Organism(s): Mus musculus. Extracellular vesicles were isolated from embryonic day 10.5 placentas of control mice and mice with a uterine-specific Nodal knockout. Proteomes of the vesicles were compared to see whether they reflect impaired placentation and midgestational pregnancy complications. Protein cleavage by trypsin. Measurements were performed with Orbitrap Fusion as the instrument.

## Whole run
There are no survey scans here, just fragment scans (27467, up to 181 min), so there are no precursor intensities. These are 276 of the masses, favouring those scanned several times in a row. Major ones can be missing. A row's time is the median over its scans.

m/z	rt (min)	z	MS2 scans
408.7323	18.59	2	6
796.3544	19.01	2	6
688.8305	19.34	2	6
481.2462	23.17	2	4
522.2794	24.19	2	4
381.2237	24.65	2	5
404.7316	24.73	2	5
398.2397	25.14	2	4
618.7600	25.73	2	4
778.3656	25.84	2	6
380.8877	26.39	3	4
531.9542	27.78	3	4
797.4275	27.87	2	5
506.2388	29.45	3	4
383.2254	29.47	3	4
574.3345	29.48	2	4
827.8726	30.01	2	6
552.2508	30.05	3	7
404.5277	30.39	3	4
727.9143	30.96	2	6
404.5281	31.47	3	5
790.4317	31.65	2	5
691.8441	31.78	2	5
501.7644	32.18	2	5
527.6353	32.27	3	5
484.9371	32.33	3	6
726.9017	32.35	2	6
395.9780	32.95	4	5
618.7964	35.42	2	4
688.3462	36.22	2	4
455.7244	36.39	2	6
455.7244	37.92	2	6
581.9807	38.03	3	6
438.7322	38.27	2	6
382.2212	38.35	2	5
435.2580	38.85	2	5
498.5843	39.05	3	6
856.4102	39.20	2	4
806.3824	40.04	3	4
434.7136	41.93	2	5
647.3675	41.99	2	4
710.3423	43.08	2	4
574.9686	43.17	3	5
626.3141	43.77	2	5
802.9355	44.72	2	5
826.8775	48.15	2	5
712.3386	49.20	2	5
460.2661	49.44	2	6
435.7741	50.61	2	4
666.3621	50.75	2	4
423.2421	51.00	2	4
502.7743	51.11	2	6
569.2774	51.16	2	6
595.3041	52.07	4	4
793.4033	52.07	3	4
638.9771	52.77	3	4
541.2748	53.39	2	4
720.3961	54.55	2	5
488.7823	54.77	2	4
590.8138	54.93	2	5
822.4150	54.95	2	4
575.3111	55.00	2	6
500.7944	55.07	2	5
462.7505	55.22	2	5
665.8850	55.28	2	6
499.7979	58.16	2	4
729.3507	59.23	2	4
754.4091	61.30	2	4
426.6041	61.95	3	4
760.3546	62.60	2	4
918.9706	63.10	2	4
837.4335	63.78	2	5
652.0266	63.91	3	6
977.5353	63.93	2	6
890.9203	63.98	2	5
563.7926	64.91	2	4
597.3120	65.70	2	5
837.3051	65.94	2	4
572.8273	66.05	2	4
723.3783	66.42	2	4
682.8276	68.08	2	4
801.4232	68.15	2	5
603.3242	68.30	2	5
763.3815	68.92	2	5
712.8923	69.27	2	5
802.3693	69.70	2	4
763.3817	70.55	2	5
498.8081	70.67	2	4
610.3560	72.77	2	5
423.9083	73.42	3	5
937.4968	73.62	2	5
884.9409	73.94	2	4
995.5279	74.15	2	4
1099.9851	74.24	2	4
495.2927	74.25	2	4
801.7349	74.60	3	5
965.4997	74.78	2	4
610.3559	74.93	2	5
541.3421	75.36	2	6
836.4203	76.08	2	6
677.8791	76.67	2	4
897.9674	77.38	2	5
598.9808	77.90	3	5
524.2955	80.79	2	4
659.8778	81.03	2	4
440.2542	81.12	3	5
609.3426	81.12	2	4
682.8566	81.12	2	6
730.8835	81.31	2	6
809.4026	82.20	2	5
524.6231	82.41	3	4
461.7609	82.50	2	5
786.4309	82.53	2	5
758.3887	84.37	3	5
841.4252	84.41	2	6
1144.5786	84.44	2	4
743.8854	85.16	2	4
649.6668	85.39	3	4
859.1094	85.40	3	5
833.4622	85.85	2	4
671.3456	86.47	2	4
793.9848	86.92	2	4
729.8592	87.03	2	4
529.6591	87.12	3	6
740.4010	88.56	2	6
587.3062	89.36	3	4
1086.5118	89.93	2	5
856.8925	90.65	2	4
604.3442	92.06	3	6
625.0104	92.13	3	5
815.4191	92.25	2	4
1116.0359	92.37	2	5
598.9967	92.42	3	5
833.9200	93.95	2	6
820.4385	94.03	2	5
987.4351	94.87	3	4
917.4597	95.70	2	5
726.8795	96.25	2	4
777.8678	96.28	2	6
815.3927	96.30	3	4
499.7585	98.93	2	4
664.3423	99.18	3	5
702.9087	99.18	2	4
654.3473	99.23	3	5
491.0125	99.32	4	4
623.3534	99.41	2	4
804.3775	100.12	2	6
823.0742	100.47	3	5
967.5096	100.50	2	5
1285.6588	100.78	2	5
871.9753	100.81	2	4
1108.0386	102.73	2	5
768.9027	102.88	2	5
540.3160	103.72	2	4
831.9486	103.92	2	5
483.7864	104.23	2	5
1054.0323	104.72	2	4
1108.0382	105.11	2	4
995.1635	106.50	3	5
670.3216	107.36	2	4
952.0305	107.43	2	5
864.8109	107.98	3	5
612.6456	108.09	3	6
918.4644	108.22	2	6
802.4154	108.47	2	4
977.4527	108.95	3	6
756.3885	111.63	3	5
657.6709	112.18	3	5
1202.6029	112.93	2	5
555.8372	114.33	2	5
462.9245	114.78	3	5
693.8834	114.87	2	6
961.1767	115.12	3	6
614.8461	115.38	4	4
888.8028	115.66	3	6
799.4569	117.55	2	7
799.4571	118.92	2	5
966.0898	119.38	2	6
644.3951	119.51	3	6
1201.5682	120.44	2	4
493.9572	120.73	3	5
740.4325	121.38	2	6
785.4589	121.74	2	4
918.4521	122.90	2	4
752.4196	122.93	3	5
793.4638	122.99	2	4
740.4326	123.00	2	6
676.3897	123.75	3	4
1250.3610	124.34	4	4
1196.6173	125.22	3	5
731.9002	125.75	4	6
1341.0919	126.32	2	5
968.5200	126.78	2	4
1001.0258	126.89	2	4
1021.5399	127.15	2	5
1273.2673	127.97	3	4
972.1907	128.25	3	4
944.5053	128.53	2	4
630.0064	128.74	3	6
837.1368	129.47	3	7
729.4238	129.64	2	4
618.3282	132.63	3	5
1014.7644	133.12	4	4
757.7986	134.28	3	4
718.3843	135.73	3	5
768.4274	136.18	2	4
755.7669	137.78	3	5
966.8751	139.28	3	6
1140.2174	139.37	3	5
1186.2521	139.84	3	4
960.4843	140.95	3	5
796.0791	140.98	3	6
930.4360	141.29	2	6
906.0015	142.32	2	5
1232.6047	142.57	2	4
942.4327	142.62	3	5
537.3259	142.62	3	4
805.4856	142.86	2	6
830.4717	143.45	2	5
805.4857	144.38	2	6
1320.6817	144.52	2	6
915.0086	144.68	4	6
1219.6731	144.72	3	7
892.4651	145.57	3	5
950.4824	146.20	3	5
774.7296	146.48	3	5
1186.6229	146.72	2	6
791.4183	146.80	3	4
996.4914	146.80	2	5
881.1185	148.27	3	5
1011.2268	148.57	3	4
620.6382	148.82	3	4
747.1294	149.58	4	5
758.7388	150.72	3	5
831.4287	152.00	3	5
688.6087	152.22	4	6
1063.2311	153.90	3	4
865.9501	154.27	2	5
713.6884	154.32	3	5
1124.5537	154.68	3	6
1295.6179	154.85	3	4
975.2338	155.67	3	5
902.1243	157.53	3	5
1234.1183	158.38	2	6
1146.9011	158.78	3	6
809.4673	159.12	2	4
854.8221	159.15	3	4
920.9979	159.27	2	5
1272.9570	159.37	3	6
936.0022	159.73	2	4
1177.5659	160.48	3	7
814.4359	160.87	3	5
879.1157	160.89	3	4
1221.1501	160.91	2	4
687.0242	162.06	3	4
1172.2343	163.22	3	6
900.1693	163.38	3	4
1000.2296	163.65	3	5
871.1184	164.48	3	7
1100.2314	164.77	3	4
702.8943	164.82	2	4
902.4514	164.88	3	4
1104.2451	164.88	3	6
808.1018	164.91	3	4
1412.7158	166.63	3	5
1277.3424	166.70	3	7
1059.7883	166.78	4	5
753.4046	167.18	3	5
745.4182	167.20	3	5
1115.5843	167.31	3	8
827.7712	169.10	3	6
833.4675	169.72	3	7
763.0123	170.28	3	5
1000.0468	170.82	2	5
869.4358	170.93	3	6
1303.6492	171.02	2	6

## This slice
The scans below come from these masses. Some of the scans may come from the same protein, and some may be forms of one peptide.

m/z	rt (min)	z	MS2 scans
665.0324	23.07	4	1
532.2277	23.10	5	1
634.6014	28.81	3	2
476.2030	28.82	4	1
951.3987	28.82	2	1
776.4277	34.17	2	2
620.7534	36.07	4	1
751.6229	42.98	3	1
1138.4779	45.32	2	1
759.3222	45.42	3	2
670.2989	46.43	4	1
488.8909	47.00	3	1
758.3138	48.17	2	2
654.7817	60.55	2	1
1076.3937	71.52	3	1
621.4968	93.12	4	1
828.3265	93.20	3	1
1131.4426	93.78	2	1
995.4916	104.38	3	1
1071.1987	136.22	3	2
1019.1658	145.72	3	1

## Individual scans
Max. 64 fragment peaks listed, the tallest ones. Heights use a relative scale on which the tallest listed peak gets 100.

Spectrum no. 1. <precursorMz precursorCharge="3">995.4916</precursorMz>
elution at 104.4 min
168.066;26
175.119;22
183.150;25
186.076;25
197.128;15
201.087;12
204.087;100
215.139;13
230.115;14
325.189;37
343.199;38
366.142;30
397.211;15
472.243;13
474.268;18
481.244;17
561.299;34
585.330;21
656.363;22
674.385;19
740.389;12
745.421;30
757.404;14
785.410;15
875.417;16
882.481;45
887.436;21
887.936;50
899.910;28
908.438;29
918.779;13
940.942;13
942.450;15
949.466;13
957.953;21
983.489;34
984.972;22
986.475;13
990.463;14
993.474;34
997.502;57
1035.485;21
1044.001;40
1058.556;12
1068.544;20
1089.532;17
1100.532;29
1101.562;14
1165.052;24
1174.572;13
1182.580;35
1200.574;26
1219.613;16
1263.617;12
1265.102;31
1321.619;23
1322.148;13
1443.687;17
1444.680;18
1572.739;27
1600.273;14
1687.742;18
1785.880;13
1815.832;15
What each peak is: 175.119 is y1, 474.268 is y4, 561.299 is y5, 674.385 is y6, 745.421 is y7, 882.481 is y8, 997.502 is y9, 1068.544 is y10, 1182.580 is y11, 1443.687 is y13, 1572.739 is y14, 1815.832 is y16, 957.953 is y17 2+, 993.474 is y18 2+, 1044.001 is y19 2+, 1100.532 is y20 2+, 1165.052 is y21 2+, 1200.574 is y22 2+, 1265.102 is y23 2+, 1321.619 is y24 2+, 215.139 is b2, 343.199 is b3, 585.330 is b5, 656.363 is b6, 785.410 is b7, 899.910 is y16-NH3 2+, 984.972 is y18-NH3 2+, 1035.485 is y19-NH3 2+, 197.128 is b2-H2O, 325.189 is b3-H2O, 1785.880 is b16-NH3, 757.404 is a7, 201.087 is internal EA, 230.115 is internal TQ, 472.243 is internal TQLE, 1444.680 is y13 iso1
Sequence: LTQLEAELTAVQDENFNAN[+0.9840]HALSGLER
Estimated probability: 99%
Close rivals: none
Source protein: Laminin subunit beta-2 (Lamb2, Q61292)

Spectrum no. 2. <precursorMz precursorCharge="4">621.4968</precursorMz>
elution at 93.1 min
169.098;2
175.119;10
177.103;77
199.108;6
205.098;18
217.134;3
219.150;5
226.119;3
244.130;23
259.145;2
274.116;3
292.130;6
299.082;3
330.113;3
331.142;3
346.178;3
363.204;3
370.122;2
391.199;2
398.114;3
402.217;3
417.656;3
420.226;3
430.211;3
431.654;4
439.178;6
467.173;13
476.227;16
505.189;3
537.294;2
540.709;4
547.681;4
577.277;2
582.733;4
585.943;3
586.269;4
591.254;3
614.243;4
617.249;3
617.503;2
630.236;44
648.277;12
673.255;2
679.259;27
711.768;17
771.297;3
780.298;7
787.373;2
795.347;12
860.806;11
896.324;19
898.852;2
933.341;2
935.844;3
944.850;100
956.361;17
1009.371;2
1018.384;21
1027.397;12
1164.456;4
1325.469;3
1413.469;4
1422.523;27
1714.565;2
What each peak is: 175.119 is y1, 476.227 is y3, 591.254 is y4, 648.277 is y5, 795.347 is y6, 956.361 is y7, 1027.397 is y8, 1164.456 is y9, 582.733 is y9 2+, 1325.469 is y10, 1422.523 is y11, 711.768 is y11 2+, 780.298 is y12 2+, 860.806 is y13 2+, 896.324 is y14 2+, 944.850 is y15 2+, 630.236 is y15 3+, 1018.384 is y16 2+, 679.259 is y16 3+, 205.098 is b2, 292.130 is b3, 771.297 is y12-H2O 2+, 935.844 is y15-H2O 2+, 274.116 is b3-H2O, 331.142 is b4-H2O, 430.211 is b5-H2O, 577.277 is b6-H2O, 177.103 is a2, 617.249 is precursor-NH3 4+, 169.098 is internal PA, 226.119 is internal SGV-H2O, 244.130 is internal SGV, 299.082 is internal C[+58.0055]H, 330.113 is internal PAC[+58.0055], 370.122 is internal AC[+58.0055]H, 391.199 is internal FSGV, 467.173 is internal PAC[+58.0055]H, 617.503 is precursor-NH3 4+ iso1
Sequence: GFSGVFPAC[+58.0055]HPC[+58.0055]HAC[+58.0055]FGDWDR
Estimated probability: 90%
Close rivals: none
Source protein: Laminin subunit beta-2 (Lamb2, Q61292)

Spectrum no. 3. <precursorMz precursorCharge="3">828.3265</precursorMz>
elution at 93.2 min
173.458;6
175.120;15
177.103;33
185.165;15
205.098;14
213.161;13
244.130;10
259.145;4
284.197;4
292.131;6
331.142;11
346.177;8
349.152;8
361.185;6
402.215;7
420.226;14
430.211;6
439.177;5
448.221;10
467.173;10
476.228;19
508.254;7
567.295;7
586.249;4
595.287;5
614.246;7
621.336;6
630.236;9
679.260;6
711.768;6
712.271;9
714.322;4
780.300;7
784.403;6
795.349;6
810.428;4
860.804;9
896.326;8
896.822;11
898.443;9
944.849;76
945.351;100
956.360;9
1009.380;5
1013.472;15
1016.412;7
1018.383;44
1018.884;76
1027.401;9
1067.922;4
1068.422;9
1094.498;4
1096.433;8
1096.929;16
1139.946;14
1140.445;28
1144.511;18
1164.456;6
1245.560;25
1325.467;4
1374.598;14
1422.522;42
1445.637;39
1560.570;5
Same neutral mass as scan 2, in a different charge state and at about the same time. Shared peaks include that scan's y10, y11, y11 2+, y12 2+, y13 2+, y14 2+, y15 2+ and y16 2+.
What each peak is: 175.120 is y1, 476.228 is y3, 795.349 is y6, 956.360 is y7, 1027.401 is y8, 1164.456 is y9, 1325.467 is y10, 1422.522 is y11, 711.768 is y11 2+, 780.300 is y12 2+, 860.804 is y13 2+, 896.326 is y14 2+, 944.849 is y15 2+, 1018.383 is y16 2+, 1067.922 is y17 2+, 1096.433 is y18 2+, 1139.946 is y19 2+, 205.098 is b2, 292.131 is b3, 349.152 is b4, 448.221 is b5, 595.287 is b6, 1009.380 is y8-H2O, 331.142 is b4-H2O, 430.211 is b5-H2O, 177.103 is a2, 420.226 is a5, 567.295 is a6, 244.130 is internal SGV, 467.173 is internal PAC[+58.0055]H, 712.271 is y11 2+ iso1, 896.822 is y14 2+ iso1, 945.351 is y15 2+ iso1, 1018.884 is y16 2+ iso1, 1068.422 is y17 2+ iso1, 1096.929 is y18 2+ iso1, 1140.445 is y19 2+ iso1
Sequence: GFSGVFPAC[+58.0055]HPC[+58.0055]HAC[+58.0055]FGDWDR
Estimated probability: 90%
Close rivals: none
Source protein: Laminin subunit beta-2 (Lamb2, Q61292)

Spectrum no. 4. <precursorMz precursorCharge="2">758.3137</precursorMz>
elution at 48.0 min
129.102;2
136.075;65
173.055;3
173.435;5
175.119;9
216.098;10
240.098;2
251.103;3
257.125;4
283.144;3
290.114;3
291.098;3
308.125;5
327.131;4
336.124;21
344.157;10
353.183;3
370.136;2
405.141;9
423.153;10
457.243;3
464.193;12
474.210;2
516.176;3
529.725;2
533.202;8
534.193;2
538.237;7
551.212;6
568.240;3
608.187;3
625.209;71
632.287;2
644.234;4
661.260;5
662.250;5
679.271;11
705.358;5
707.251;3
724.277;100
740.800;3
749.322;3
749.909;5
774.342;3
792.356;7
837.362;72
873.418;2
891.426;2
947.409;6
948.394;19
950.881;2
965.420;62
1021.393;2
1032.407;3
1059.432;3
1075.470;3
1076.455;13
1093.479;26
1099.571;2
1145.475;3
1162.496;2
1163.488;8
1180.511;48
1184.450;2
What each peak is: 175.119 is y1, 464.193 is y3, 625.209 is y4, 724.277 is y5, 837.362 is y6, 965.420 is y7, 1093.479 is y8, 173.055 is b2, 336.124 is b3, 423.153 is b4, 551.212 is b5, 679.271 is b6, 792.356 is b7, 891.426 is b8, 608.187 is y4-NH3, 707.251 is y5-NH3, 948.394 is y7-NH3, 1076.455 is y8-NH3, 405.141 is b4-H2O, 533.202 is b5-H2O, 661.260 is b6-H2O, 662.250 is b6-NH3, 774.342 is b7-H2O, 873.418 is b8-H2O, 1162.496 is b10-H2O, 308.125 is a3, 216.098 is internal SQ, 251.103 is internal YS, 257.125 is internal QQ, 344.157 is internal SQQ, 457.243 is internal SQQI, 136.075 is imm(Y)
Sequence: DGYSQQIVC[+58.0055]QC[+58.0055]R
Estimated probability: 90%
Close rivals: none
Source protein: Laminin subunit beta-2 (Lamb2, Q61292)

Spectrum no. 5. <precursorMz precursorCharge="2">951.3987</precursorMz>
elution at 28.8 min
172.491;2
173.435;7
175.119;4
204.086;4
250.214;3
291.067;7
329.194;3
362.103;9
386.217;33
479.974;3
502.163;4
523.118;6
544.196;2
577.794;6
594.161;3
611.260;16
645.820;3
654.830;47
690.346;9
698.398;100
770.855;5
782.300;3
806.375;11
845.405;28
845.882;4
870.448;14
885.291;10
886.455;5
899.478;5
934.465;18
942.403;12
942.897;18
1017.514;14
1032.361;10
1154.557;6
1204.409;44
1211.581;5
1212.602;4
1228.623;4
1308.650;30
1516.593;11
What each peak is: 175.119 is y1, 386.217 is y4, 698.398 is y7, 870.448 is y9, 1017.514 is y10, 577.794 is y11 2+, 1308.650 is y13, 654.830 is y13 2+, 690.346 is y14 2+, 770.855 is y15 2+, 806.375 is y16 2+, 291.067 is b2, 362.103 is b3, 523.118 is b4, 594.161 is b5, 885.291 is b8, 1032.361 is b9, 1204.409 is b11, 1516.593 is b14, 645.820 is y13-H2O 2+, 942.403 is precursor-H2O 2+, 942.897 is precursor-NH3 2+, 611.260 is internal PGHFGD
Sequence: C[+58.0055]EAC[+58.0055]APGHFGDPSKPGGR
Estimated probability: 90%
Close rivals: none
Source protein: Laminin subunit beta-2 (Lamb2, Q61292)

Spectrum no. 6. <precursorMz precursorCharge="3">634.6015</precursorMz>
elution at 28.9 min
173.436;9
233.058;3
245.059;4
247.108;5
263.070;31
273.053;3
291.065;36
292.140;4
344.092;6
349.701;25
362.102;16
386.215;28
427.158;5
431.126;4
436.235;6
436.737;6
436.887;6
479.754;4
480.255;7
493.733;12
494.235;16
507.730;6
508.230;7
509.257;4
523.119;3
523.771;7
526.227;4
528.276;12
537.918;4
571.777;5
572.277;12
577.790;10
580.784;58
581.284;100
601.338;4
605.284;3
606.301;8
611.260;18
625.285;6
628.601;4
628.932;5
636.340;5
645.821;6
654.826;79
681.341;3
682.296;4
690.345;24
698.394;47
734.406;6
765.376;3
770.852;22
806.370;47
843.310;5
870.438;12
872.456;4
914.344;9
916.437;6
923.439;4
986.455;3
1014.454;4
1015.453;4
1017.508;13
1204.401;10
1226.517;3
Same neutral mass as scan 5, at another charge and at about the same time. Recurring here: scan 5's y7, y9, y10, y11 2+, y13 2+, y14 2+, y15 2+ and y16 2+.
What each peak is: 386.215 is y4, 601.338 is y6, 698.394 is y7, 349.701 is y7 2+, 870.438 is y9, 1017.508 is y10, 509.257 is y10 2+, 577.790 is y11 2+, 606.301 is y12 2+, 654.826 is y13 2+, 690.345 is y14 2+, 770.852 is y15 2+, 806.370 is y16 2+, 537.918 is y16 3+, 291.065 is b2, 362.102 is b3, 523.119 is b4, 1204.401 is b11, 645.821 is y13-H2O 2+, 273.053 is b2-H2O, 344.092 is b3-H2O, 263.070 is a2, 628.601 is precursor-H2O 3+, 628.932 is precursor-NH3 3+, 233.058 is internal AC[+58.0055], 292.140 is internal PGH, 611.260 is internal PGHFGD
Sequence: C[+58.0055]EAC[+58.0055]APGHFGDPSKPGGR
Estimated probability: 90%
Close rivals: none
Source protein: Laminin subunit beta-2 (Lamb2, Q61292)

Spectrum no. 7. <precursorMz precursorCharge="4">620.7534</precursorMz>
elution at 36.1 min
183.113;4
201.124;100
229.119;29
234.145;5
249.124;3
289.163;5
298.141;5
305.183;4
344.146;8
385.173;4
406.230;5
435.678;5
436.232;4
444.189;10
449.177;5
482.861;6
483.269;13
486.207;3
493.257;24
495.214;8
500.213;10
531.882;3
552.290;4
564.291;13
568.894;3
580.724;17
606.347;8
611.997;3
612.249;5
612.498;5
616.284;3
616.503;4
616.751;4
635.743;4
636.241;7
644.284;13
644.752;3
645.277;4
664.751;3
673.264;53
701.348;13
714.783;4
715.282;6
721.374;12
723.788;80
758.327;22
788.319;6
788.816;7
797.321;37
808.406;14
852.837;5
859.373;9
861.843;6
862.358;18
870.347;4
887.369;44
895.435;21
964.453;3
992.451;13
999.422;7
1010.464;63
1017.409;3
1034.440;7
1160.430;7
What each peak is: 289.163 is y3, 436.232 is y4, 493.257 is y5, 564.291 is y6, 701.348 is y7, 862.358 is y8, 999.422 is y9, 500.213 is y9 2+, 1160.430 is y10, 580.724 is y10 2+, 644.752 is y11 2+, 673.264 is y12 2+, 449.177 is y12 3+, 723.788 is y13 2+, 482.861 is y13 3+, 797.321 is y14 2+, 531.882 is y14 3+, 861.843 is y15 2+, 483.269 is b5, 644.284 is b6, 758.327 is b7, 887.369 is b8, 444.189 is b8 2+, 1034.440 is b9, 636.241 is y11-NH3 2+, 664.751 is y12-NH3 2+, 714.783 is y13-H2O 2+, 788.319 is y14-H2O 2+, 788.816 is y14-NH3 2+, 852.837 is y15-H2O 2+, 870.347 is b8-NH3, 435.678 is b8-NH3 2+, 1017.409 is b9-NH3, 616.284 is a6, 859.373 is a8, 616.503 is precursor-NH3 4+, 249.124 is internal FT, 616.751 is precursor-NH3 4+ iso1, 645.277 is b6 iso1, 715.282 is y13-H2O 2+ iso1
Sequence: ARGPTC[+58.0055]NEFTGQC[+58.0055]HC[+58.0055]HAGFGGR
Estimated probability: 90%
Close rivals: none
Source protein: Laminin subunit beta-2 (Lamb2, Q61292)

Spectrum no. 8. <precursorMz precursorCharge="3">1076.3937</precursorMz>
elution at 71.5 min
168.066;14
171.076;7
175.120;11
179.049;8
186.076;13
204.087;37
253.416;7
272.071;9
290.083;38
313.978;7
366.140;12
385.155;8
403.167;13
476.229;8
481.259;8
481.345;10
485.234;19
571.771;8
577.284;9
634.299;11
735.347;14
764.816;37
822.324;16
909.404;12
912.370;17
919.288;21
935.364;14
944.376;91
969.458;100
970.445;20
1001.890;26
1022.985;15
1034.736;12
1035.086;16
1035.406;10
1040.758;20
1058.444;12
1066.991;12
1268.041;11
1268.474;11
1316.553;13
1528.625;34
What each peak is: 175.120 is y1, 577.284 is y4, 634.299 is y5, 735.347 is y6, 969.458 is y8, 485.234 is y8 2+, 1316.553 is y11, 1528.625 is y13, 764.816 is y13 2+, 822.324 is y14 2+, 944.376 is y16 2+, 1001.890 is y17 2+, 1058.444 is y18 2+, 290.083 is b2, 403.167 is b3, 476.229 is y8-H2O 2+, 912.370 is y16-CH4SO 2+, 935.364 is y16-H2O 2+, 272.071 is b2-H2O, 385.155 is b3-H2O
Sequence: C[+58.0055]QLC[+58.0055]EC[+58.0055]SGNIDPM[+15.9949]DPDAC[+58.0055]DPHTGQC[+58.0055]LR
Estimated probability: 90%
Close rivals: none
Source protein: Laminin subunit beta-2 (Lamb2, Q61292)

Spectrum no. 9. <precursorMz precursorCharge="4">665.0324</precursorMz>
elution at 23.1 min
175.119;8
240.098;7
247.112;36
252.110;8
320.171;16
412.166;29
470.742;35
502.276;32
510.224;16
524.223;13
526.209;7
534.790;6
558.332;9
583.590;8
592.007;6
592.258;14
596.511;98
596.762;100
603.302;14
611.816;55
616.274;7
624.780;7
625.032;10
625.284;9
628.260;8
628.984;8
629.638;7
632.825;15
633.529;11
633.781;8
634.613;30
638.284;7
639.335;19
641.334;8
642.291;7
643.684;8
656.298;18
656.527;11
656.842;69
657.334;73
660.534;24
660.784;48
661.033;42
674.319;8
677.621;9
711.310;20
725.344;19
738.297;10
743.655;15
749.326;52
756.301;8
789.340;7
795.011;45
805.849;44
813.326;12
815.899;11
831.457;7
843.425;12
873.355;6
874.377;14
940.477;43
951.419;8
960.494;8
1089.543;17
What each peak is: 175.119 is y1, 502.276 is y5, 639.335 is y6, 320.171 is y6 2+, 843.425 is y8, 940.477 is y9, 470.742 is y9 2+, 534.790 is y10 2+, 725.344 is y13 2+, 805.849 is y14 2+, 874.377 is y15 2+, 951.419 is y17 2+, 634.613 is y17 3+, 677.621 is y18 3+, 711.310 is y19 3+, 749.326 is y20 3+, 795.011 is y21 3+, 596.511 is y21 4+, 624.780 is y22 4+, 412.166 is b3, 526.209 is b4, 756.301 is b6, 813.326 is b7, 524.223 is b9 2+, 738.297 is b19 3+, 247.112 is a2, 660.534 is precursor-H2O 4+, 660.784 is precursor-NH3 4+, 252.110 is internal HN, 596.762 is y21 4+ iso1, 625.032 is y22 4+ iso1, 625.284 is y22 4+ iso2, 661.033 is precursor-NH3 4+ iso1
Sequence: C[+58.0055]LHNTEGPHC[+58.0055]GYC[+58.0055]KPGFHGQAAR
Estimated probability: 90%
Close rivals: none
Source protein: Laminin subunit beta-2 (Lamb2, Q61292)

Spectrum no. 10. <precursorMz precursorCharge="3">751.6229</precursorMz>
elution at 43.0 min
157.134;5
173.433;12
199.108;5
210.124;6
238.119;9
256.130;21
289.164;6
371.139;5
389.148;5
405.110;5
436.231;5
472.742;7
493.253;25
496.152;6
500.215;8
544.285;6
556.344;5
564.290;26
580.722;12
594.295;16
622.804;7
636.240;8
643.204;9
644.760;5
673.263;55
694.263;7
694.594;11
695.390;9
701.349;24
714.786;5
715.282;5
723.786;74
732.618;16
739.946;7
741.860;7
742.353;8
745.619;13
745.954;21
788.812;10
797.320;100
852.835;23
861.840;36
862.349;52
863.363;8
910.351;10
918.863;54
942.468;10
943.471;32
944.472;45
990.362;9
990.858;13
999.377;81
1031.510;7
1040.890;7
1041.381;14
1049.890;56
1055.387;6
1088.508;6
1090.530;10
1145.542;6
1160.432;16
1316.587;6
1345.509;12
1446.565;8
Compared with scan 7, the neutral mass is about 227.14 Da lighter. Recurring here: scan 7's y7, y9 2+, y10, y10 2+, y12 2+, y13 2+, y14 2+ and y15 2+. Moved by the same mass: that scan's b5 to 256.130 (b3 here).
What each peak is: 289.164 is y3, 436.231 is y4, 493.253 is y5, 564.290 is y6, 701.349 is y7, 500.215 is y9 2+, 1160.432 is y10, 580.722 is y10 2+, 1345.509 is y12, 673.263 is y12 2+, 1446.565 is y13, 723.786 is y13 2+, 797.320 is y14 2+, 861.840 is y15 2+, 918.863 is y16 2+, 999.377 is y17 2+, 1049.890 is y18 2+, 732.618 is y19 3+, 256.130 is b3, 636.240 is y11-NH3 2+, 714.786 is y13-H2O 2+, 788.812 is y14-NH3 2+, 852.835 is y15-H2O 2+, 910.351 is y16-NH3 2+, 990.362 is y17-H2O 2+, 990.858 is y17-NH3 2+, 1040.890 is y18-H2O 2+, 1041.381 is y18-NH3 2+, 238.119 is b3-H2O, 643.204 is b6-NH3, 745.619 is precursor-H2O 3+, 745.954 is precursor-NH3 3+, 199.108 is internal PT, 405.110 is internal C[+58.0055]NE, 715.282 is y13-H2O 2+ iso1, 862.349 is y15 2+ iso1
Sequence: GPTC[+58.0055]NEFTGQC[+58.0055]HC[+58.0055]HAGFGGR
Estimated probability: 90%
Close rivals: none
Source protein: Laminin subunit beta-2 (Lamb2, Q61292)

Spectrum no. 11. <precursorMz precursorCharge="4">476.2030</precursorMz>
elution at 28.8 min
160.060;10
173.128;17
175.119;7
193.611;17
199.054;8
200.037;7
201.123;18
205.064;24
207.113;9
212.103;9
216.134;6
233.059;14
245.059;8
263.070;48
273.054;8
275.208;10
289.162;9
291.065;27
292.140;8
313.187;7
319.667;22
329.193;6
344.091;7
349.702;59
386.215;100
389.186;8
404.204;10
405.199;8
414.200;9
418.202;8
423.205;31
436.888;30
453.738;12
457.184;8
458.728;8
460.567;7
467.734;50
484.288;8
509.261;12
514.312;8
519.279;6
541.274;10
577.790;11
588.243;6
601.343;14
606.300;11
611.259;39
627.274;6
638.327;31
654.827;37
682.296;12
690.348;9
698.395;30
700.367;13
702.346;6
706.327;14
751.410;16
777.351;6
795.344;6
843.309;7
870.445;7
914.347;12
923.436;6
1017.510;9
The same neutral mass as scan 5, in a different charge state and at about the same time. The peaks in common include scan 5's y1, y4, y7, y9, y10, y11 2+, y13 2+ and y14 2+.
What each peak is: 175.119 is y1, 289.162 is y3, 386.215 is y4, 193.611 is y4 2+, 514.312 is y5, 601.343 is y6, 698.395 is y7, 349.702 is y7 2+, 870.445 is y9, 1017.510 is y10, 509.261 is y10 2+, 577.790 is y11 2+, 606.300 is y12 2+, 654.827 is y13 2+, 436.888 is y13 3+, 690.348 is y14 2+, 460.567 is y14 3+, 291.065 is b2, 273.054 is b2-H2O, 344.091 is b3-H2O, 263.070 is a2, 205.064 is internal AC[+58.0055]-CO, 212.103 is internal PGG, 216.134 is internal SK, 233.059 is internal AC[+58.0055], 292.140 is internal PGH, 313.187 is internal PSK, 457.184 is internal HFGD, 611.259 is internal PGHFGD
Sequence: C[+58.0055]EAC[+58.0055]APGHFGDPSKPGGR
Estimated probability: 90%
Close rivals: none
Source protein: Laminin subunit beta-2 (Lamb2, Q61292)
Probably co-isolated: TVLPPDGPR/2 at m/z 476.27, with 201.123 is b2, 329.193 is y3, 541.274 is y5, 638.327 is y6, 751.410 is y7

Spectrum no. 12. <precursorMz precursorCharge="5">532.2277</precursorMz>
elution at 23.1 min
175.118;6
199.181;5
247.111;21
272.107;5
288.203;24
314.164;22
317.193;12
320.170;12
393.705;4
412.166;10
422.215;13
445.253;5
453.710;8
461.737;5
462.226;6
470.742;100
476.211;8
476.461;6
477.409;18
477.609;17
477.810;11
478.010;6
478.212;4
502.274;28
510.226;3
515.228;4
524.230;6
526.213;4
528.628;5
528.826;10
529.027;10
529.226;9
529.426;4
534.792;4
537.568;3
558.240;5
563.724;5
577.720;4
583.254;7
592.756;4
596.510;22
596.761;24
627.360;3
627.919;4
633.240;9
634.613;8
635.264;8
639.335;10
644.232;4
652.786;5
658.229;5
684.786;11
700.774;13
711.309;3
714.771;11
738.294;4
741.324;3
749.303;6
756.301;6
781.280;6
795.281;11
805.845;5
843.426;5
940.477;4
The same neutral mass as scan 9, at another charge and at about the same time. Recurring here: scan 9's y6 2+, y8, y9, y9 2+, y10 2+, y14 2+, y17 3+ and y19 3+.
What each peak is: 175.118 is y1, 317.193 is y3, 445.253 is y4, 502.274 is y5, 639.335 is y6, 320.170 is y6 2+, 393.705 is y7 2+, 843.426 is y8, 422.215 is y8 2+, 940.477 is y9, 470.742 is y9 2+, 314.164 is y9 3+, 534.792 is y10 2+, 805.845 is y14 2+, 537.568 is y14 3+, 583.254 is y15 3+, 634.613 is y17 3+, 711.309 is y19 3+, 477.409 is y21 5+, 412.166 is b3, 526.213 is b4, 756.301 is b6, 633.240 is b11 2+, 714.771 is b12 2+, 795.281 is b13 2+, 738.294 is b19 3+, 462.226 is y9-NH3 2+, 247.111 is a2, 528.628 is precursor-H2O 5+, 528.826 is precursor-NH3 5+, 477.609 is y21 5+ iso1, 477.810 is y21 5+ iso2, 478.010 is y21 5+ iso3, 529.027 is precursor-NH3 5+ iso1, 529.226 is precursor-NH3 5+ iso2, 529.426 is precursor-NH3 5+ iso3
Sequence: C[+58.0055]LHNTEGPHC[+58.0055]GYC[+58.0055]KPGFHGQAAR
Estimated probability: 90%
Close rivals: none
Source protein: Laminin subunit beta-2 (Lamb2, Q61292)

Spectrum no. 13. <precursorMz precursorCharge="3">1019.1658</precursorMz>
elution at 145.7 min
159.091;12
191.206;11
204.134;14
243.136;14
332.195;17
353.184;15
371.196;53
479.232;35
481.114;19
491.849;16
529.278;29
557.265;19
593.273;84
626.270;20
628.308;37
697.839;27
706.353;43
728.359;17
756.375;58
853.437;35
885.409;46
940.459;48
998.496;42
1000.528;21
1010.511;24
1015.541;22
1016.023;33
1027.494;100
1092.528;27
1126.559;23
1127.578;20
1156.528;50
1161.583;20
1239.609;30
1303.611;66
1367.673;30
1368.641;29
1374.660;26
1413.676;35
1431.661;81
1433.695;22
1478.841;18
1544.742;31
What each peak is: 204.134 is y2, 332.195 is y3, 479.232 is y4, 593.273 is y5, 706.353 is y6, 853.437 is y7, 940.459 is y8, 1027.494 is y9, 1156.528 is y10, 1303.611 is y11, 1374.660 is y12, 1431.661 is y13, 1544.742 is y14, 243.136 is b2, 371.196 is b3, 557.265 is b4, 628.308 is b5, 756.375 is b6, 885.409 is b7, 998.496 is b8, 1126.559 is b9, 1092.528 is y10-CH4SO, 1239.609 is y11-CH4SO, 1367.673 is y13-CH4SO, 1413.676 is y13-H2O, 353.184 is b3-H2O, 529.278 is a4, 159.091 is imm(W), 1127.578 is b9 iso1
Sequence: LEQWAQELQQTGVLGAFESSFLNM[+15.9949]QGK
Estimated probability: 99%
Close rivals: none
Source protein: Laminin subunit beta-2 (Lamb2, Q61292)

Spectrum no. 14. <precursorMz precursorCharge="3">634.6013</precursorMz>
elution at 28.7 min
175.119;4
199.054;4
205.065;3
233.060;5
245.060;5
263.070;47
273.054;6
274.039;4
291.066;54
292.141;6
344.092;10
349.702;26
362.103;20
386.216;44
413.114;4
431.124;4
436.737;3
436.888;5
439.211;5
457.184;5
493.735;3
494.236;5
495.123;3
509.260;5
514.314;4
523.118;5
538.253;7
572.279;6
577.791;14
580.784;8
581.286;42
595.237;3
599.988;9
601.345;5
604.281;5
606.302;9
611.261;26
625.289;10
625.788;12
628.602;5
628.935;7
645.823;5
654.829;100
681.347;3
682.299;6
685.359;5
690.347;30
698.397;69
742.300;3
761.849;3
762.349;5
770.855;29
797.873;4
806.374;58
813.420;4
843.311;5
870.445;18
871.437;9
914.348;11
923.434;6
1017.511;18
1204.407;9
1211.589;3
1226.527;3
The same precursor as scan 6 and at about the same time. Recurring here: scan 6's y10, y10 2+, y11 2+, y12 2+, y13 2+, y14 2+, y15 2+ and y16 2+.
What each peak is: 175.119 is y1, 386.216 is y4, 514.314 is y5, 601.345 is y6, 698.397 is y7, 349.702 is y7 2+, 813.420 is y8, 870.445 is y9, 1017.511 is y10, 509.260 is y10 2+, 577.791 is y11 2+, 1211.589 is y12, 606.302 is y12 2+, 654.829 is y13 2+, 690.347 is y14 2+, 770.855 is y15 2+, 806.374 is y16 2+, 291.066 is b2, 362.103 is b3, 523.118 is b4, 1204.407 is b11, 645.823 is y13-H2O 2+, 761.849 is y15-H2O 2+, 762.349 is y15-NH3 2+, 273.054 is b2-H2O, 344.092 is b3-H2O, 263.070 is a2, 495.123 is a4, 628.602 is precursor-H2O 3+, 205.065 is internal AC[+58.0055]-CO, 233.060 is internal AC[+58.0055], 292.141 is internal PGH, 439.211 is internal PGHF, 457.184 is internal HFGD, 611.261 is internal PGHFGD, 628.935 is precursor-H2O 3+ iso1, 871.437 is y9 iso1
Sequence: C[+58.0055]EAC[+58.0055]APGHFGDPSKPGGR
Estimated probability: 90%
Close rivals: none
Source protein: Laminin subunit beta-2 (Lamb2, Q61292)

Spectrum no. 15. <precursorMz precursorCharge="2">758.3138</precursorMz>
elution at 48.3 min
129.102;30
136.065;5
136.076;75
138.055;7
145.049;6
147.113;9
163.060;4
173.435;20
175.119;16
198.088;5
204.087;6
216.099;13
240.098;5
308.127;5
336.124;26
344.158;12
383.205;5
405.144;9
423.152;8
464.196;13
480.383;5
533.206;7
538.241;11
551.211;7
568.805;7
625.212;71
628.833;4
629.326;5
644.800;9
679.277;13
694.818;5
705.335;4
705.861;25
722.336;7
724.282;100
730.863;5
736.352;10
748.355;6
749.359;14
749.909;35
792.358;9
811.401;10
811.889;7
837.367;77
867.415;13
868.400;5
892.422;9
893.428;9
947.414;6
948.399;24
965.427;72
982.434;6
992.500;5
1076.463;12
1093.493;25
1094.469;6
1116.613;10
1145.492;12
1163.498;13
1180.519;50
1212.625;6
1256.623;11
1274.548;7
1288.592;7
Same precursor as scan 4 and at about the same time. Recurring here: that scan's b7, y1, y3, y4, y5, y6, y7 and y8.
What each peak is: 175.119 is y1, 464.196 is y3, 625.212 is y4, 724.282 is y5, 837.367 is y6, 965.427 is y7, 1093.493 is y8, 336.124 is b3, 423.152 is b4, 551.211 is b5, 679.277 is b6, 792.358 is b7, 1180.519 is b10, 948.399 is y7-NH3, 1076.463 is y8-NH3, 405.144 is b4-H2O, 533.206 is b5-H2O, 1163.498 is b10-NH3, 308.127 is a3, 198.088 is internal SQ-H2O, 216.099 is internal SQ, 344.158 is internal SQQ, 136.076 is imm(Y)
Sequence: DGYSQQIVC[+58.0055]QC[+58.0055]R
Estimated probability: 90%
Close rivals: none
Source protein: Laminin subunit beta-2 (Lamb2, Q61292)

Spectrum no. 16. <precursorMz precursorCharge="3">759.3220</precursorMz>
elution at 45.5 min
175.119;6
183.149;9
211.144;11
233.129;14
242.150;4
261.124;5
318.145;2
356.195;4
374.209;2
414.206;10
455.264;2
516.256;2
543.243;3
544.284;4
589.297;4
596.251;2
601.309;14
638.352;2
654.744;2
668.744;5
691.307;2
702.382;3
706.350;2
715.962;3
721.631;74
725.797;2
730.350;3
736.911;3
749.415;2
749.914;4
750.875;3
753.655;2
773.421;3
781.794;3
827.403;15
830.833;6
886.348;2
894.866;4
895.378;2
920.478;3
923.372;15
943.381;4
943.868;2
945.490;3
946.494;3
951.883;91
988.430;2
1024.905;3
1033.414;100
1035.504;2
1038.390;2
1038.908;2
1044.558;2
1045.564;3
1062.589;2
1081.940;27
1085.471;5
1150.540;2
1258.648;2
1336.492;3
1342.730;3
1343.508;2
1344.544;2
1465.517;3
What each peak is: 175.119 is y1, 544.284 is y5, 601.309 is y6, 730.350 is y7, 827.403 is y8, 414.206 is y8 2+, 1085.471 is y10, 543.243 is y10 2+, 830.833 is y14 2+, 894.866 is y15 2+, 923.372 is y16 2+, 951.883 is y17 2+, 1033.414 is y18 2+, 1081.940 is y19 2+, 721.631 is y19 3+, 211.144 is b2, 374.209 is b3, 596.251 is b10 2+, 886.348 is y15-NH3 2+, 1024.905 is y18-NH3 2+, 356.195 is b3-H2O, 183.149 is a2, 753.655 is precursor-NH3 3+, 233.129 is internal PY-CO, 261.124 is internal PY, 318.145 is internal PYG, 895.378 is y15 2+ iso1
Sequence: LPYGGQC[+58.0055]RPC[+58.0055]PC[+58.0055]PEGPGSQR
Estimated probability: 90%
Close rivals: none
Source protein: Laminin subunit beta-2 (Lamb2, Q61292)

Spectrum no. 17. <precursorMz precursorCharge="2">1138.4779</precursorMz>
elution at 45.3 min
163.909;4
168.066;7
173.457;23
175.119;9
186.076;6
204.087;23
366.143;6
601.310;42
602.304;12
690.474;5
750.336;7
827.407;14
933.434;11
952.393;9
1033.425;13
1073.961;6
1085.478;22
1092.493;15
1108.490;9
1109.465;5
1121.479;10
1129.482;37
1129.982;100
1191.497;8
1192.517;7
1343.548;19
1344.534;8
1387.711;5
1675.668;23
Same neutral mass as scan 16, in a different charge state and at about the same time. The peaks in common include scan 16's y1, y6, y8, y10 and y18 2+.
What each peak is: 175.119 is y1, 601.310 is y6, 827.407 is y8, 1085.478 is y10, 1343.548 is y12, 1033.425 is y18 2+, 933.434 is b8, 1191.497 is b10, 1675.668 is b14, 1129.482 is precursor-H2O 2+, 1129.982 is precursor-NH3 2+, 602.304 is y6 iso1, 1192.517 is b10 iso1, 1344.534 is y12 iso1
Sequence: LPYGGQC[+58.0055]RPC[+58.0055]PC[+58.0055]PEGPGSQR
Estimated probability: 90%
Close rivals: none
Source protein: Laminin subunit beta-2 (Lamb2, Q61292)

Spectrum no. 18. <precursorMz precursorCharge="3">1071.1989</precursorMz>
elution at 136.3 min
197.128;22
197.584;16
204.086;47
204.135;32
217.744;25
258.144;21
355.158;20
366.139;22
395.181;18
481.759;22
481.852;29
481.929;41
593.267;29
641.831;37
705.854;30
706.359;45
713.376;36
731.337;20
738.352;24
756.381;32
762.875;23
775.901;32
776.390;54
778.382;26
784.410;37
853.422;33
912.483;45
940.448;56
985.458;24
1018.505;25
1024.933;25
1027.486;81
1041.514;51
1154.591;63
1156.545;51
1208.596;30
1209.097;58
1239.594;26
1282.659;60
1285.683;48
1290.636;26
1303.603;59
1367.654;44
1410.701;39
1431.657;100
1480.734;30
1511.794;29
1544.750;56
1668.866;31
Compared with scan 13, the neutral mass is about 156.10 Da heavier. The peaks in common include scan 13's y6, y7, y8, y9, y10, y11, y13 and y14. Moved by the same mass: that scan's b4 to 713.376 (b5 here), b5 to 784.410 (b6 here), b6 to 912.483 (b7 here), b7 to 1041.514 (b8 here), b8 to 1154.591 (b9 here).
What each peak is: 204.135 is y2, 593.267 is y5, 706.359 is y6, 853.422 is y7, 940.448 is y8, 1027.486 is y9, 1156.545 is y10, 1303.603 is y11, 1431.657 is y13, 1544.750 is y14, 713.376 is b5, 784.410 is b6, 912.483 is b7, 1041.514 is b8, 1154.591 is b9, 1282.659 is b10, 641.831 is b10 2+, 1410.701 is b11, 705.854 is b11 2+, 1511.794 is b12, 756.381 is b12 2+, 1239.594 is y11-CH4SO, 1367.654 is y13-CH4SO, 1480.734 is y14-CH4SO, 775.901 is b13-H2O 2+, 776.390 is b13-NH3 2+, 258.144 is internal TGV
Sequence: RLEQWAQELQQTGVLGAFESSFLNM[+15.9949]QGK
Estimated probability: 99%
Close rivals: none
Source protein: Laminin subunit beta-2 (Lamb2, Q61292)

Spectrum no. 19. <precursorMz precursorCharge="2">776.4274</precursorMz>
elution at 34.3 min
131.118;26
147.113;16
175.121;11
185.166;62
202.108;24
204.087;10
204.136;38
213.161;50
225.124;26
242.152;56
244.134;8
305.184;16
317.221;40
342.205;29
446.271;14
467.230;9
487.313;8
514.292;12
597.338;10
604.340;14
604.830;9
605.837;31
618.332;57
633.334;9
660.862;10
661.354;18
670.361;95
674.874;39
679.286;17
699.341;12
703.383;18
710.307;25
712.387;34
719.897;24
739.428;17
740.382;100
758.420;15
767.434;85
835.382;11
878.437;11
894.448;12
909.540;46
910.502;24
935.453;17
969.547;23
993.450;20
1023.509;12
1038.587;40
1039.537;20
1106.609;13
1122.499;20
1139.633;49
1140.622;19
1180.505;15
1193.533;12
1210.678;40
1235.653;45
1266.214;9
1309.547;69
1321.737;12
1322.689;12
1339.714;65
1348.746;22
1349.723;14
What each peak is: 147.113 is y1, 204.136 is y2, 317.221 is y3, 446.271 is y4, 739.428 is y6, 909.540 is y8, 1038.587 is y9, 1139.633 is y10, 1210.678 is y11, 605.837 is y11 2+, 1339.714 is y12, 670.361 is y12 2+, 719.897 is y13 2+, 213.161 is b2, 342.205 is b3, 514.292 is b5, 969.547 is b9, 1106.609 is b10, 1235.653 is b11, 618.332 is b11 2+, 1348.746 is b12, 674.874 is b12 2+, 703.383 is b13 2+, 1322.689 is y12-NH3, 661.354 is y12-H2O 2+, 185.166 is a2, 767.434 is precursor-H2O 2+, 1140.622 is y10 iso1
Sequence: LVEATEGLRHEIGK
Estimated probability: 99%
Close rivals: none
Source protein: Laminin subunit beta-2 (Lamb2, Q61292)

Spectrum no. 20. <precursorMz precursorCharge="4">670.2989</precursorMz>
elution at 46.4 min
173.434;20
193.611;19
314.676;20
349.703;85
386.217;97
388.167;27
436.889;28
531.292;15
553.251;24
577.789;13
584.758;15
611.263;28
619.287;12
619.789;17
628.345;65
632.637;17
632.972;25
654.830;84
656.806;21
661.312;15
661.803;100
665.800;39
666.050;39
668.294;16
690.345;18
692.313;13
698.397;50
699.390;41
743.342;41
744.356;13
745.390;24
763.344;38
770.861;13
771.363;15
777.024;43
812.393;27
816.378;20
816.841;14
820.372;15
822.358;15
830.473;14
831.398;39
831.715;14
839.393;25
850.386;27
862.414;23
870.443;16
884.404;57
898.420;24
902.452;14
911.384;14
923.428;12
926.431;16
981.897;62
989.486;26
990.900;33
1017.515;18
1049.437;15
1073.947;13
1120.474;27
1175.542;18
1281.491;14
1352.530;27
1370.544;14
Against scan 11, the neutral mass is about 776.38 Da heavier. Shared peaks include scan 11's y7, y7 2+, y9, y10, y11 2+, y13 2+, y13 3+ and y14 2+.
What each peak is: 386.217 is y4, 193.611 is y4 2+, 698.397 is y7, 349.703 is y7 2+, 870.443 is y9, 1017.515 is y10, 577.789 is y11 2+, 654.830 is y13 2+, 436.889 is y13 3+, 690.345 is y14 2+, 770.861 is y15 2+, 743.342 is y21 3+, 777.024 is y22 3+, 850.386 is y24 3+, 1370.544 is b12, 990.900 is b18 2+, 1049.437 is b9-H2O, 1120.474 is b10-H2O, 1281.491 is b11-H2O, 1352.530 is b12-H2O, 981.897 is b18-H2O 2+, 1073.947 is b20-H2O 2+, 665.800 is precursor-H2O 4+, 666.050 is precursor-NH3 4+, 611.263 is internal PGHFGD, 699.390 is y7 iso1, 771.363 is y15 2+ iso1
Sequence: EGYTGLRC[+58.0055]EAC[+58.0055]APGHFGDPSKPGGR
Estimated probability: 90%
Close rivals: none
Source protein: Laminin subunit beta-2 (Lamb2, Q61292)

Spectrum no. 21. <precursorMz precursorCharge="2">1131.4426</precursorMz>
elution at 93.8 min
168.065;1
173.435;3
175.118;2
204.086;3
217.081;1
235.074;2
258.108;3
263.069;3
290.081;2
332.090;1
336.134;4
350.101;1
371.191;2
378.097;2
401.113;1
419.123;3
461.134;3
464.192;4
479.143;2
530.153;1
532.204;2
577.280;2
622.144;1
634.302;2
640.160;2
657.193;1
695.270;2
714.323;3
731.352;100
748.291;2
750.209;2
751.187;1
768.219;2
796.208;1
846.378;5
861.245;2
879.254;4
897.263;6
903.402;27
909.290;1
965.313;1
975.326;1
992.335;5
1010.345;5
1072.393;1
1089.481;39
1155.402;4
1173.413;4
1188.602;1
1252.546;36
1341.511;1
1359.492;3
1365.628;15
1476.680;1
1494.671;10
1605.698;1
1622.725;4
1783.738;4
What each peak is: 175.118 is y1, 336.134 is y2, 464.192 is y3, 577.280 is y4, 634.302 is y5, 731.352 is y6, 846.378 is y7, 903.402 is y8, 1089.481 is y9, 1252.546 is y10, 1365.628 is y11, 1494.671 is y12, 1622.725 is y13, 1783.738 is y14, 263.069 is b2, 350.101 is b3, 479.143 is b4, 640.160 is b5, 768.219 is b6, 897.263 is b7, 1010.345 is b8, 1173.413 is b9, 1359.492 is b10, 714.323 is y6-NH3, 1605.698 is y13-NH3, 332.090 is b3-H2O, 461.134 is b4-H2O, 622.144 is b5-H2O, 750.209 is b6-H2O, 751.187 is b6-NH3, 879.254 is b7-H2O, 992.335 is b8-H2O, 1155.402 is b9-H2O, 235.074 is a2, 217.081 is internal SE, 258.108 is internal QE, 290.081 is internal C[+58.0055]Q, 371.191 is internal QEL, 378.097 is internal C[+58.0055]SE, 401.113 is internal EC[+58.0055]Q-H2O, 419.123 is internal EC[+58.0055]Q, 532.204 is internal C[+58.0055]QEL
Sequence: TC[+58.0055]SEC[+58.0055]QELYWGDPGLQC[+58.0055]R
Estimated probability: 90%
Close rivals: none
Source protein: Laminin subunit beta-2 (Lamb2, Q61292)

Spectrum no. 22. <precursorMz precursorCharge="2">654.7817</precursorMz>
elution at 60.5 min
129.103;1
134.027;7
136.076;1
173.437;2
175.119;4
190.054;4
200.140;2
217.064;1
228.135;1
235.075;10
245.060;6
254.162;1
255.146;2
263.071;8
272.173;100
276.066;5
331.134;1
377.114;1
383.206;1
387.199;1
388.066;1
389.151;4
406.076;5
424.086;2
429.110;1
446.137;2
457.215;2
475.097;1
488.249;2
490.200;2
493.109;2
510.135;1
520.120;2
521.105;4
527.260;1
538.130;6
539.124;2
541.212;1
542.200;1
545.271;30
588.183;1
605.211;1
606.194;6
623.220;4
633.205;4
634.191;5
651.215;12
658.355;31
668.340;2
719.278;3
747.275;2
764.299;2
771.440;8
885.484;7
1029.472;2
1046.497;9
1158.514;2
What each peak is: 175.119 is y1, 272.173 is y2, 387.199 is y3, 488.249 is y4, 545.271 is y5, 658.355 is y6, 771.440 is y7, 885.484 is y8, 1046.497 is y9, 263.071 is b2, 424.086 is b3, 538.130 is b4, 651.215 is b5, 764.299 is b6, 254.162 is y2-H2O, 255.146 is y2-NH3, 527.260 is y5-H2O, 1029.472 is y9-NH3, 245.060 is b2-H2O, 406.076 is b3-H2O, 520.120 is b4-H2O, 521.105 is b4-NH3, 633.205 is b5-H2O, 634.191 is b5-NH3, 747.275 is b6-NH3, 134.027 is a1, 235.075 is a2, 510.135 is a4, 623.220 is a5, 200.140 is internal NL-CO, 228.135 is internal NL, 276.066 is internal C[+58.0055]N, 377.114 is internal TC[+58.0055]N, 389.151 is internal C[+58.0055]NL, 490.200 is internal TC[+58.0055]NL
Sequence: C[+58.0055]TC[+58.0055]NLLGTDPR
Estimated probability: 90%
Close rivals: none
Source protein: Laminin subunit beta-2 (Lamb2, Q61292)

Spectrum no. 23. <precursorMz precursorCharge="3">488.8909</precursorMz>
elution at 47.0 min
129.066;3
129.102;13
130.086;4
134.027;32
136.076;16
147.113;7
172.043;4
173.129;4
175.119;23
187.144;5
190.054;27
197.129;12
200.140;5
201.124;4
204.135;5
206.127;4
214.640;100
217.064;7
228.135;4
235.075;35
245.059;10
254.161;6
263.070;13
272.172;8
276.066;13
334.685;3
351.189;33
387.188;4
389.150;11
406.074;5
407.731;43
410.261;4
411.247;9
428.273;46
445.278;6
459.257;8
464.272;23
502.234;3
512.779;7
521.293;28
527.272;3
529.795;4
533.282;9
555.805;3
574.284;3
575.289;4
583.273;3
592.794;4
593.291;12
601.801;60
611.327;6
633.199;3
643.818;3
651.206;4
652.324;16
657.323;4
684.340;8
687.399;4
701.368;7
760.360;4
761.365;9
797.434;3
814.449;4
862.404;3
Relative to scan 22, this peptide measures about 156.10 Da heavier. The peaks in common include scan 22's b2, b5 and y1. Moved by the same mass: that scan's y2 to 428.273 (y3 here), y5 to 701.368 (y6 here), y6 to 814.449 (y7 here).
What each peak is: 175.119 is y1, 428.273 is y3, 214.640 is y3 2+, 701.368 is y6, 351.189 is y6 2+, 814.449 is y7, 407.731 is y7 2+, 464.272 is y8 2+, 521.293 is y9 2+, 601.801 is y10 2+, 652.324 is y11 2+, 263.070 is b2, 651.206 is b5, 410.261 is y3-H2O, 411.247 is y3-NH3, 206.127 is y3-NH3 2+, 684.340 is y6-NH3, 797.434 is y7-NH3, 512.779 is y9-NH3 2+, 592.794 is y10-H2O 2+, 593.291 is y10-NH3 2+, 643.818 is y11-NH3 2+, 245.059 is b2-H2O, 406.074 is b3-H2O, 633.199 is b5-H2O, 134.027 is a1, 235.075 is a2, 200.140 is internal NL-CO, 228.135 is internal NL, 254.161 is internal PR, 276.066 is internal C[+58.0055]N, 387.188 is internal LGTD, 389.150 is internal C[+58.0055]NL, 502.234 is internal C[+58.0055]NLL
Sequence: C[+58.0055]TC[+58.0055]NLLGTDPRR
Estimated probability: 90%
Close rivals: none
Source protein: Laminin subunit beta-2 (Lamb2, Q61292)

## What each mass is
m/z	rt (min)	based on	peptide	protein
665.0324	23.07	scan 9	C[+58.0055]LHNTEGPHC[+58.0055]GYC[+58.0055]KPGFHGQAAR	Lamb2
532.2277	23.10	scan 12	C[+58.0055]LHNTEGPHC[+58.0055]GYC[+58.0055]KPGFHGQAAR	Lamb2
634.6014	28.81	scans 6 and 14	C[+58.0055]EAC[+58.0055]APGHFGDPSKPGGR	Lamb2
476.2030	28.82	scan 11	C[+58.0055]EAC[+58.0055]APGHFGDPSKPGGR	Lamb2
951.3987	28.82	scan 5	C[+58.0055]EAC[+58.0055]APGHFGDPSKPGGR	Lamb2
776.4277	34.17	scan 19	LVEATEGLRHEIGK	Lamb2
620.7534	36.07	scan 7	ARGPTC[+58.0055]NEFTGQC[+58.0055]HC[+58.0055]HAGFGGR	Lamb2
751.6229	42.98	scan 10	GPTC[+58.0055]NEFTGQC[+58.0055]HC[+58.0055]HAGFGGR	Lamb2
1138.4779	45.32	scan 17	LPYGGQC[+58.0055]RPC[+58.0055]PC[+58.0055]PEGPGSQR	Lamb2
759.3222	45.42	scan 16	LPYGGQC[+58.0055]RPC[+58.0055]PC[+58.0055]PEGPGSQR	Lamb2
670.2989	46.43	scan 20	EGYTGLRC[+58.0055]EAC[+58.0055]APGHFGDPSKPGGR	Lamb2
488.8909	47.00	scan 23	C[+58.0055]TC[+58.0055]NLLGTDPRR	Lamb2
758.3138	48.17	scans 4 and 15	DGYSQQIVC[+58.0055]QC[+58.0055]R	Lamb2
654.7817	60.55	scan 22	C[+58.0055]TC[+58.0055]NLLGTDPR	Lamb2
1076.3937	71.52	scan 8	C[+58.0055]QLC[+58.0055]EC[+58.0055]SGNIDPM[+15.9949]DPDAC[+58.0055]DPHTGQC[+58.0055]LR	Lamb2
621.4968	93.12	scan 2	GFSGVFPAC[+58.0055]HPC[+58.0055]HAC[+58.0055]FGDWDR	Lamb2
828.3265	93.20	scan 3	GFSGVFPAC[+58.0055]HPC[+58.0055]HAC[+58.0055]FGDWDR	Lamb2
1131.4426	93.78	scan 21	TC[+58.0055]SEC[+58.0055]QELYWGDPGLQC[+58.0055]R	Lamb2
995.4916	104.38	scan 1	LTQLEAELTAVQDENFNAN[+0.9840]HALSGLER	Lamb2
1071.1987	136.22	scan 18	RLEQWAQELQQTGVLGAFESSFLNM[+15.9949]QGK	Lamb2
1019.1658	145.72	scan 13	LEQWAQELQQTGVLGAFESSFLNM[+15.9949]QGK	Lamb2

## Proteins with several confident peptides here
- Scans 1, 2, 3, 4, 5, 6, 7, 8, 9, 10, 11, 12, 13, 14, 15, 16, 17, 18, 19, 20, 21, 22 and 23: 16 peptides of Laminin subunit beta-2 (Lamb2, Q61292). These scans cover residues 919-938, 947-1033, 1039-1050, 1103-1142, 1180-1200, 1211-1238, 1259-1272 and 1277-1303 of its 1799 residues.